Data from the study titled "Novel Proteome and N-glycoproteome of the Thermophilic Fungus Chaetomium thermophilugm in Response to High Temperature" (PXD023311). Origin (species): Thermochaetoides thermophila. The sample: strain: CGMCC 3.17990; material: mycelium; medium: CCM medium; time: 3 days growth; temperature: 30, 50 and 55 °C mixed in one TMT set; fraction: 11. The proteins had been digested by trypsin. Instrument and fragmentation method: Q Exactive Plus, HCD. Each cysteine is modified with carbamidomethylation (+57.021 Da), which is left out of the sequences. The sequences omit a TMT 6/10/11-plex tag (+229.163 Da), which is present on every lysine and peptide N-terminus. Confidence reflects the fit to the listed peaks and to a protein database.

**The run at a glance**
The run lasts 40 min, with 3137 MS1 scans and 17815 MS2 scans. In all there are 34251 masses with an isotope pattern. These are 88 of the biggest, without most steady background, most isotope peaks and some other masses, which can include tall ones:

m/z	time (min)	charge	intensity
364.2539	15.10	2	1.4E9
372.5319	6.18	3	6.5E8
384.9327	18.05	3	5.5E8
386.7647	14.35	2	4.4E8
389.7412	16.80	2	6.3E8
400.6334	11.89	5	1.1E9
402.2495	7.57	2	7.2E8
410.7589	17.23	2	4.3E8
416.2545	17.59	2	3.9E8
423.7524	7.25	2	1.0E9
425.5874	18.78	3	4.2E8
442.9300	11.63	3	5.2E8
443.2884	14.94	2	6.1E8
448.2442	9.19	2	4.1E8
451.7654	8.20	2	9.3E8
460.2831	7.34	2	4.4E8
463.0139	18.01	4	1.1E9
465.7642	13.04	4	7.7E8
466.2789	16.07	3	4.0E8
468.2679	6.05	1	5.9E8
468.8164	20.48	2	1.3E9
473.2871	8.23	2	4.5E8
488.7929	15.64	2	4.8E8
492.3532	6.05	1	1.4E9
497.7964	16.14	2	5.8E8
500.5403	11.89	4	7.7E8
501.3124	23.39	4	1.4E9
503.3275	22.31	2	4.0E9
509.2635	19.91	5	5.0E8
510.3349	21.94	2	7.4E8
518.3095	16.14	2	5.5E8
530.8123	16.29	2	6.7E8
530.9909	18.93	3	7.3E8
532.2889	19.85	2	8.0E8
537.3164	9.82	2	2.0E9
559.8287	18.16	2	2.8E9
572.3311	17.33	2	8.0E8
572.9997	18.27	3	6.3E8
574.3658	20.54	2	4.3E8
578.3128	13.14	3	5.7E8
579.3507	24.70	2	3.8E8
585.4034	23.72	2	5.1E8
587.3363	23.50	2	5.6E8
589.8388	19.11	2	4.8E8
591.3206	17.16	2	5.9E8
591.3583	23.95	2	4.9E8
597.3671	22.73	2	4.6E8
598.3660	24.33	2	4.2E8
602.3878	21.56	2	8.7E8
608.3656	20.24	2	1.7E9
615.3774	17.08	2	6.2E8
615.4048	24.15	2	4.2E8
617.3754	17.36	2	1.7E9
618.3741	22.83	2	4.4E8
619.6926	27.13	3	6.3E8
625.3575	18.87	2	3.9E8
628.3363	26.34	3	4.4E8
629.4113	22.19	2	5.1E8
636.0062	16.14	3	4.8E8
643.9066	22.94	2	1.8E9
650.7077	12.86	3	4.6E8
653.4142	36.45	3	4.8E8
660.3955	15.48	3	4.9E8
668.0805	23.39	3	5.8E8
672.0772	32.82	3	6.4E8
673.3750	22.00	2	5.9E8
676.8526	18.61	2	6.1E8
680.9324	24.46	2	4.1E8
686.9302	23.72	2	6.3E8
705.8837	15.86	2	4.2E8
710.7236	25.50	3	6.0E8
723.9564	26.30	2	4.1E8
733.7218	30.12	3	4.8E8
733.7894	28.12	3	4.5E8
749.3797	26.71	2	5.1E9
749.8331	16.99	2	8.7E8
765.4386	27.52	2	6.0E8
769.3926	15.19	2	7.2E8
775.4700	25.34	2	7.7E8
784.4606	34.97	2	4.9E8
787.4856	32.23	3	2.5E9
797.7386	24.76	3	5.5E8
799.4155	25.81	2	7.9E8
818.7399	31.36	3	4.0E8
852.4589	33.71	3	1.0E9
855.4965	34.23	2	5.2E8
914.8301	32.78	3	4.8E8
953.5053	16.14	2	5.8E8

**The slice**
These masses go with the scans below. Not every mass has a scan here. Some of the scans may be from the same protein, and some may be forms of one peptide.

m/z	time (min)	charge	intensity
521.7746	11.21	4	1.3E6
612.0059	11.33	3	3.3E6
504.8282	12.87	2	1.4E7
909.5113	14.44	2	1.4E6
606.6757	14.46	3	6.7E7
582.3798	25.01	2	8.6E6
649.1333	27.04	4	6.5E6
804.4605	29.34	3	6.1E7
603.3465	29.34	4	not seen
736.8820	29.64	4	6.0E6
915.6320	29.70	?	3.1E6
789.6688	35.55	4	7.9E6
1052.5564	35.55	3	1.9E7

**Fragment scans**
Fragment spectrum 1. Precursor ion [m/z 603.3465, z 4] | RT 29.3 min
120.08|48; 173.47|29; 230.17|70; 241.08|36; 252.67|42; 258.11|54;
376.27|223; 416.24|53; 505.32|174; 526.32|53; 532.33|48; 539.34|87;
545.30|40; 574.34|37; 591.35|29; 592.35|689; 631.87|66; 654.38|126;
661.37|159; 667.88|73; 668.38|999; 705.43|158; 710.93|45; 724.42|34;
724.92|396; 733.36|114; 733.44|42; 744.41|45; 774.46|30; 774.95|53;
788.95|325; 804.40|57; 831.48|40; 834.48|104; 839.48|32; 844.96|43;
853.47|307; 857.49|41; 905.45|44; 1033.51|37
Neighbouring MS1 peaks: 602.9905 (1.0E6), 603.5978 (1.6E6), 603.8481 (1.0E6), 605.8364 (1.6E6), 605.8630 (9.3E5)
ID: FKLTEEEIQEISEK
Est. probability: 99%
Other candidates: -
Source protein: Alpha-keto ester reductase-like protein (CTHT_0006030, G0RYA8, Chaetomium thermophilum)
Assignments:
668.38 b7++
592.35 y3
724.92 b8++
788.95 b9++
853.47 b10++
376.27 y1
505.32 y2
705.43 y4
834.48 y5
539.34 b5++
230.17 cleaved tag
258.11 int(QE)
120.08 immonium F
844.96 b10-NH3++
574.34 y3-H2O

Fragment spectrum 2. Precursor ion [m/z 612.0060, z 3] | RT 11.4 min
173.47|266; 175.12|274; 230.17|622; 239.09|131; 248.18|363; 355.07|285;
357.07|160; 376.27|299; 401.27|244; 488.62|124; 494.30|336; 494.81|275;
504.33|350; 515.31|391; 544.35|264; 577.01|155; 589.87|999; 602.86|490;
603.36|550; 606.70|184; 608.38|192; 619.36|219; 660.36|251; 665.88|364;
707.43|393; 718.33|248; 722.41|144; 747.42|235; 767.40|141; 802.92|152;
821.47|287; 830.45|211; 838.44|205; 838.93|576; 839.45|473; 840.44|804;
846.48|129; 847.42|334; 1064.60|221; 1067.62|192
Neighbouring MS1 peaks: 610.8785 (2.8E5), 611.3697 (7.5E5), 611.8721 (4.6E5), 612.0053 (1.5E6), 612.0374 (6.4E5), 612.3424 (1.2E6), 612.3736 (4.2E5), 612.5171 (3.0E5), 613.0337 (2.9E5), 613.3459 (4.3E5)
ID: AVDKDGTGQLSER
Est. probability: 99%
Other candidates: -
Source protein: Putative calcium ion binding protein (CTHT_0009800, G0S0F1, Chaetomium thermophilum)
Assignments:
230.17 cleaved tag
515.31 b3
665.88 b9++
494.30 b5++
847.42 y8
175.12 y1
660.36 y10++
830.45 b12++
722.41 b10++
767.40 y12++

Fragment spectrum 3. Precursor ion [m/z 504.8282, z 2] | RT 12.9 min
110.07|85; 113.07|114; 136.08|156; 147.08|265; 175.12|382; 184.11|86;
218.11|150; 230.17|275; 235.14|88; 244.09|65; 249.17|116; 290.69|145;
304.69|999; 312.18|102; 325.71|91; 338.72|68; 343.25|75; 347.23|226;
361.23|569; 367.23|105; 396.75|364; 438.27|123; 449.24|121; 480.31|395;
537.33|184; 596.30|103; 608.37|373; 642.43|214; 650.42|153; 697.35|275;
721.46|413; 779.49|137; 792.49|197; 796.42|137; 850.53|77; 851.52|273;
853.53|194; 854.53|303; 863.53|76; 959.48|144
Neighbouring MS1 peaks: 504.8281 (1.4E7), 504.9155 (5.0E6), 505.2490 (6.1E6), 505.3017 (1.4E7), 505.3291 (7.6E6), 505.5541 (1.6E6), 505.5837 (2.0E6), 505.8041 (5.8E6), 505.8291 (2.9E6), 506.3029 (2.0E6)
ID: HAVLALR
Est. probability: 98%
Other candidates: -
Source protein: Putative short-chain protein (CTHT_0010790, G0S0P8, Chaetomium thermophilum)
Assignments:
361.23 b5++
721.46 b5
175.12 y1
230.17 cleaved tag
642.43 y6
537.33 b3
650.42 b4
438.27 b2
367.23 b1
325.71 b4++
110.07 immonium H

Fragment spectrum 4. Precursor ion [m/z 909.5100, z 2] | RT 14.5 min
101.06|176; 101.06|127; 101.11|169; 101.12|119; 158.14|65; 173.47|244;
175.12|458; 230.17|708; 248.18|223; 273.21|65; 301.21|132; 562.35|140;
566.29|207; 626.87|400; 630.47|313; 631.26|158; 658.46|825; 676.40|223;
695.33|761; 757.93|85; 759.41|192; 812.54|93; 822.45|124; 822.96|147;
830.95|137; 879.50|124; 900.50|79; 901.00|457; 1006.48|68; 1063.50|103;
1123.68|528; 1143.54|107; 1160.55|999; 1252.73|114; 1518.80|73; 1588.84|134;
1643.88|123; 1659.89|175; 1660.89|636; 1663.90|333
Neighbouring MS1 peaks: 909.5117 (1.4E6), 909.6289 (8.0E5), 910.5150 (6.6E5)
ID: AKPGPVDEVYER
Est. probability: 99%
Other candidates: -
Source protein: Alpha-keto ester reductase-like protein (CTHT_0006030, G0RYA8, Chaetomium thermophilum)
Assignments:
1160.55 y10
658.46 b2
695.33 y5
230.17 cleaved tag
1123.68 b7
175.12 y1
901.00 prec-NH3++
626.87 b8++
630.47 a2
676.40 b9++
566.29 y4
759.41 y11++
822.96 b11++ M+1
562.35 b7++
301.21 b1
822.45 b11++
1252.73 b8
1143.54 y10-NH3
1063.50 y9
812.54 b4
757.93 b10++
900.50 prec-H2O++
1006.48 y8
273.21 a1

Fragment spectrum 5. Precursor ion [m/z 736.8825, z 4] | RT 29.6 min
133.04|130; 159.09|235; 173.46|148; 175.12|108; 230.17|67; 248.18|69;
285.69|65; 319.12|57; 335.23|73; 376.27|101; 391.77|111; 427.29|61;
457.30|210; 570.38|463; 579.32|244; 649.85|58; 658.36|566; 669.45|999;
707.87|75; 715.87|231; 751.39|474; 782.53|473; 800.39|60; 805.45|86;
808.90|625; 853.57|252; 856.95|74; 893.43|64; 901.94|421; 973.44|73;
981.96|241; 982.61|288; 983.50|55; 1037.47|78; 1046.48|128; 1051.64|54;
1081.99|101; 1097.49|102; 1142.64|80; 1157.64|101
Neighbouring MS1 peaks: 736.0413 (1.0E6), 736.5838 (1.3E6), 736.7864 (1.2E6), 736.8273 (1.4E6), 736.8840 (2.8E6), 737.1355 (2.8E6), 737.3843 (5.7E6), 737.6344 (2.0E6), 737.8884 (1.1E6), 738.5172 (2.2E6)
ID: NILVLAECWDADGTPNKYNHR
Est. probability: 99%
Other candidates: -
Source protein: Glutamine synthetase (CTHT_0003770, G0RZQ2, Chaetomium thermophilum)
Assignments:
669.45 b4
808.90 y12++
658.36 y9++
751.39 y11++
782.53 b5
570.38 b3
901.94 y13++
982.61 b7
853.57 b6
579.32 y7++
981.96 y14++
159.09 immonium W
715.87 y10++
457.30 b2
133.04 immonium C(cam)
1046.48 y15++
175.12 y1
1081.99 y16++
1157.64 y7
1142.64 b8
1037.47 y15-H2O++
973.44 y14-NH3++
230.17 cleaved tag
893.43 y13-NH3++
800.39 y12-NH3++
649.85 y9-NH3++

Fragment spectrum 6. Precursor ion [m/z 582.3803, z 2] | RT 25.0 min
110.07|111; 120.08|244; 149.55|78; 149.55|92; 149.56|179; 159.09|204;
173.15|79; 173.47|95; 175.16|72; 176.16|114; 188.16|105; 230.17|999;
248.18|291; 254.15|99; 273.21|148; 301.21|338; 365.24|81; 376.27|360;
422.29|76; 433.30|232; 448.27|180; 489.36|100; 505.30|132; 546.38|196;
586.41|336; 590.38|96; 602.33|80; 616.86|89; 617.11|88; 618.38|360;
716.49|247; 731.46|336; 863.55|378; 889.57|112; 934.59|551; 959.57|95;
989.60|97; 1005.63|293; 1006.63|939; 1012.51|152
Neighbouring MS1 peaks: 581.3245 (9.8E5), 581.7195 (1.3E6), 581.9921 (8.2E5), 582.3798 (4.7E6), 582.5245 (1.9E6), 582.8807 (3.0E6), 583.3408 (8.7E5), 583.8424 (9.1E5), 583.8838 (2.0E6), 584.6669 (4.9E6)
ID: AFGILGK
Est. probability: 99%
Other candidates: -
Source protein: Tubulin folding cofactor C-like protein (CTHT_0016400, G0S291, Chaetomium thermophilum)
Assignments:
230.17 cleaved tag
863.55 y6
376.27 y1
618.38 b4
301.21 b1
731.46 b5
716.49 y5
120.08 immonium F
433.30 y2
546.38 y3
448.27 b2
273.21 a1
505.30 b3
590.38 a4

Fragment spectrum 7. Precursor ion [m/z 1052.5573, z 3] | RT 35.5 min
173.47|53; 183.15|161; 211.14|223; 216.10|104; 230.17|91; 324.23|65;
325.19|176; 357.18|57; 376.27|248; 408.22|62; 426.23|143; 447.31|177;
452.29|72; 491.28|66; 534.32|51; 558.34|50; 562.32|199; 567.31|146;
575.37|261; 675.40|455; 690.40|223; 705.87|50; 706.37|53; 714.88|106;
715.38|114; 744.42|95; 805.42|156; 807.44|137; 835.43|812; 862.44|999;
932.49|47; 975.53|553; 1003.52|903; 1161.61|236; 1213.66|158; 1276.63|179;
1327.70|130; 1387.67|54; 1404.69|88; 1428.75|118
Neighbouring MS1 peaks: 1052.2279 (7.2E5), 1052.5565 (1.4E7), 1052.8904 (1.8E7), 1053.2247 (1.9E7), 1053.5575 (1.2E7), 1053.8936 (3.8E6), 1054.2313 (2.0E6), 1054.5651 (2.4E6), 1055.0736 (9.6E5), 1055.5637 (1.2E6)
ID: FNALCPAPLNTPLLQDWLGDDQAK
Est. probability: 99%
Other candidates: -
Source protein: Putative short-chain protein (CTHT_0010790, G0S0P8, Chaetomium thermophilum)
Assignments:
862.44 y6
1003.52 b7
835.43 b5
975.53 y7
675.40 b4
575.37 y3
376.27 y1
1161.61 y8
690.40 y4
211.14 int(PL)
562.32 b3
1276.63 y9
447.31 y2
325.19 int(PLN)
183.15 int(PL-CO)
1213.66 b9
805.42 y5
567.31 int(PLLQD)
426.23 int(PLNT)
807.44 a5
1327.70 b10
1428.75 b11
216.10 int(NT)
230.17 cleaved tag
1404.69 y10
452.29 int(PLLQ)
491.28 b2
324.23 int(PLL)
357.18 int(LQD)
1387.67 y10-NH3
534.32 a3
558.34 y3-NH3
932.49 b6

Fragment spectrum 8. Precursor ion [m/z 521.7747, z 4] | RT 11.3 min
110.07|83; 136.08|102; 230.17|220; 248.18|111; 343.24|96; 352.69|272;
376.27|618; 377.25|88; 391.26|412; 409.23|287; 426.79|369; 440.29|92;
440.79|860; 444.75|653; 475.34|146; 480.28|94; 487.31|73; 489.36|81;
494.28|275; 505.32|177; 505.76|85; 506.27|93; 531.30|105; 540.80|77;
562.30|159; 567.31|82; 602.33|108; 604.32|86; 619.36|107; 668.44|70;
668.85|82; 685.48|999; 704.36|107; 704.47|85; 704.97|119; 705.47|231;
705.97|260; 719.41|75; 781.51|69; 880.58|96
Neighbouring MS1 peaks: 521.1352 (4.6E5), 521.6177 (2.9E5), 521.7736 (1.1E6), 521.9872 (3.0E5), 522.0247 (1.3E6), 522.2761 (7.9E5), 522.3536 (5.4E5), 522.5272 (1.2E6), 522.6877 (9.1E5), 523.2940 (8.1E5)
ID: HAEHIAVYGEENEK
Est. probability: 99%
Other candidates: -
Source protein: Glutamine synthetase (CTHT_0003770, G0RZQ2, Chaetomium thermophilum)
Assignments:
444.75 b6++
376.27 y1
409.23 b5++
494.28 b7++
352.69 b4++
230.17 cleaved tag
505.32 y2
602.33 y3-NH3
704.36 b4
619.36 y3
136.08 immonium Y
604.32 b9++
110.07 immonium H
567.31 b3
668.85 b10++
487.31 y2-H2O

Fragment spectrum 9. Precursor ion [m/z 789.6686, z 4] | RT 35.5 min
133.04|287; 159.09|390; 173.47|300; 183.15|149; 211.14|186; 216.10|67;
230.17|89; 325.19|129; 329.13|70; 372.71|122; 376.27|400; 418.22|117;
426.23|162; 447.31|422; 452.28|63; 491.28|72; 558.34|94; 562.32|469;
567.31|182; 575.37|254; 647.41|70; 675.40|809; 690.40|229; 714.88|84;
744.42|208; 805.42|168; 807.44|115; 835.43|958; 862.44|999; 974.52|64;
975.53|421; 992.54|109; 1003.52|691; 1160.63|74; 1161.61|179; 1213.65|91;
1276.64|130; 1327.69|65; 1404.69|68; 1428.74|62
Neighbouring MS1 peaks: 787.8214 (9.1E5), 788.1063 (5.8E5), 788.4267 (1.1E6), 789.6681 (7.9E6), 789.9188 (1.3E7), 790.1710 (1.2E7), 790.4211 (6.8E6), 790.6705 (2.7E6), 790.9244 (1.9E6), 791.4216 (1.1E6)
The same neutral mass as scan 7, at another charge and at about the same time. The peaks in common include scan 7's y3, y4, y5, y6, y7, y8, y9 and y10.
ID: FNALCPAPLNTPLLQDWLGDDQAK
Est. probability: 99%
Other candidates: -
Source protein: Putative short-chain protein (CTHT_0010790, G0S0P8, Chaetomium thermophilum)
Assignments:
862.44 y6
835.43 b5
675.40 b4
1003.52 b7
562.32 b3
447.31 y2
975.53 y7
376.27 y1
159.09 immonium W
133.04 immonium C(cam)
575.37 y3
690.40 y4
211.14 int(PL)
567.31 int(PLLQD)
1161.61 y8
805.42 y5
426.23 int(PLNT)
183.15 int(PL-CO)
1276.64 y9
325.19 int(PLN)
807.44 a5
558.34 y3-NH3
1213.65 b9
230.17 cleaved tag
491.28 b2
647.41 a4
329.13 int(CPA)
1404.69 y10
216.10 int(NT)
1327.69 b10
452.28 int(PLLQ)
1428.74 b11

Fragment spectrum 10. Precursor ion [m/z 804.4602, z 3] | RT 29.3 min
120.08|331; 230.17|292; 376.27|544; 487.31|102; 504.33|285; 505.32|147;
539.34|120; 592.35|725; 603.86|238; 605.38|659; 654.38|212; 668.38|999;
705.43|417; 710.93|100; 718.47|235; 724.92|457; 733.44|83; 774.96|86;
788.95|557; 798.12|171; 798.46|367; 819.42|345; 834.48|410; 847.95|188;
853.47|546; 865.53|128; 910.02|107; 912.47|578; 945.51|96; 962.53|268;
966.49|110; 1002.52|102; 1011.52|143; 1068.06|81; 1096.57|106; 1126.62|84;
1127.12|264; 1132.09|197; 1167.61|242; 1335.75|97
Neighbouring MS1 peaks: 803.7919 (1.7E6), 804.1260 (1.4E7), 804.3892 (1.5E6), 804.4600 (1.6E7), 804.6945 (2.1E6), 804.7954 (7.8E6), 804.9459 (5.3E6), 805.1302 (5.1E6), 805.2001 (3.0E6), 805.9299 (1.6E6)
ID: FKLTEEEIQEISEK via the M+1 peak
Est. probability: 99%
Other candidates: -
Source protein: Alpha-keto ester reductase-like protein (CTHT_0006030, G0RYA8, Chaetomium thermophilum)
Assignments:
668.38 b7++
592.35 y3
788.95 b9++
853.47 b10++
376.27 y1
724.92 b8++
705.43 y4
834.48 y5
798.46 prec-NH3+++
120.08 immonium F
230.17 cleaved tag
962.53 y6
603.86 b6++
798.12 prec-H2O+++
505.32 y2
539.34 b5++
910.02 b11++
487.31 y2-H2O
1335.75 b7
945.51 y6-NH3

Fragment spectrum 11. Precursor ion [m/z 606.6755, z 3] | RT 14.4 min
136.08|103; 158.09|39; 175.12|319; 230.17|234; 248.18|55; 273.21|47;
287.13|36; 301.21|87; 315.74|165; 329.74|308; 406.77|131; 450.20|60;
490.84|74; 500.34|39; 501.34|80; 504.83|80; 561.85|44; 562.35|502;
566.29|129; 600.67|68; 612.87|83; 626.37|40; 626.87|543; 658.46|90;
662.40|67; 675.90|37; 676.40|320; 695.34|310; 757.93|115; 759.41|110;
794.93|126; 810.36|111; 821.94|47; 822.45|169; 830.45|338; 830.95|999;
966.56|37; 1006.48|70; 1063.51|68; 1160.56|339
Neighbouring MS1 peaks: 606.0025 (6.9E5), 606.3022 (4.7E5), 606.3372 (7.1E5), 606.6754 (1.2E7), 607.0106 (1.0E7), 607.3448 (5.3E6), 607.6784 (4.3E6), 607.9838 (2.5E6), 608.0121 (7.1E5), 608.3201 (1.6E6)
The same neutral mass as scan 4, at another charge and at about the same time. Recurring here: that scan's b11++, y1, y4, y5, y8, y9, y10 and y11++.
ID: AKPGPVDEVYER
Est. probability: 99%
Other candidates: -
Source protein: Alpha-keto ester reductase-like protein (CTHT_0006030, G0RYA8, Chaetomium thermophilum)
Assignments:
626.87 b8++
562.35 b7++
1160.56 y10
676.40 b9++
175.12 y1
695.34 y5
329.74 b2++
230.17 cleaved tag
822.45 b11++
406.77 b4++
566.29 y4
757.93 b10++
810.36 y6
759.41 y11++
136.08 immonium Y
658.46 b2
301.21 b1
504.83 b6++
1006.48 y8
1063.51 y9
600.67 prec-H2O+++
450.20 y3-NH3
273.21 a1
158.09 y1-NH3
287.13 y2-NH3

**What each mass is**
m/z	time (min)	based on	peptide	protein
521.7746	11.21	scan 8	HAEHIAVYGEENEK	Glutamine synthetase (G0RZQ2)
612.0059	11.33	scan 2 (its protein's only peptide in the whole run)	AVDKDGTGQLSER	Putative calcium ion binding protein (G0S0F1) (rests on one peptide)
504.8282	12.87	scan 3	HAVLALR	Putative short-chain protein (G0S0P8)
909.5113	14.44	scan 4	AKPGPVDEVYER	Alpha-keto ester reductase-like protein (G0RYA8)
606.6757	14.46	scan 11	AKPGPVDEVYER	Alpha-keto ester reductase-like protein (G0RYA8)
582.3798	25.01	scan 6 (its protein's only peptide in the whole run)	AFGILGK	Tubulin folding cofactor C-like protein (G0S291) (rests on one peptide)
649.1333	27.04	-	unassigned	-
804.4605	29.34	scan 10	FKLTEEEIQEISEK via the M+1 peak	Alpha-keto ester reductase-like protein (G0RYA8)
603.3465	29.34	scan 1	FKLTEEEIQEISEK	Alpha-keto ester reductase-like protein (G0RYA8)
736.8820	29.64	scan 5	NILVLAECWDADGTPNKYNHR	Glutamine synthetase (G0RZQ2)
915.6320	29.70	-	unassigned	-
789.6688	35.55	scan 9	FNALCPAPLNTPLLQDWLGDDQAK	Putative short-chain protein (G0S0P8)
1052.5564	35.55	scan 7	FNALCPAPLNTPLLQDWLGDDQAK	Putative short-chain protein (G0S0P8)

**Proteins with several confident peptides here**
- Scans 1, 4, 10 and 11: 2 peptides of Alpha-keto ester reductase-like protein (CTHT_0006030, G0RYA8, Chaetomium thermophilum). These scans cover residues 216-227 and 271-284 of its 304 residues.
- Scans 3, 7 and 9: 2 peptides of Putative short-chain protein (CTHT_0010790, G0S0P8, Chaetomium thermophilum). These scans cover residues 132-138 and 191-214 of its 285 residues.
- Scans 5 and 8: 2 peptides of Glutamine synthetase (CTHT_0003770, G0RZQ2, Chaetomium thermophilum). These scans cover residues 94-114 and 282-295 of its 360 residues.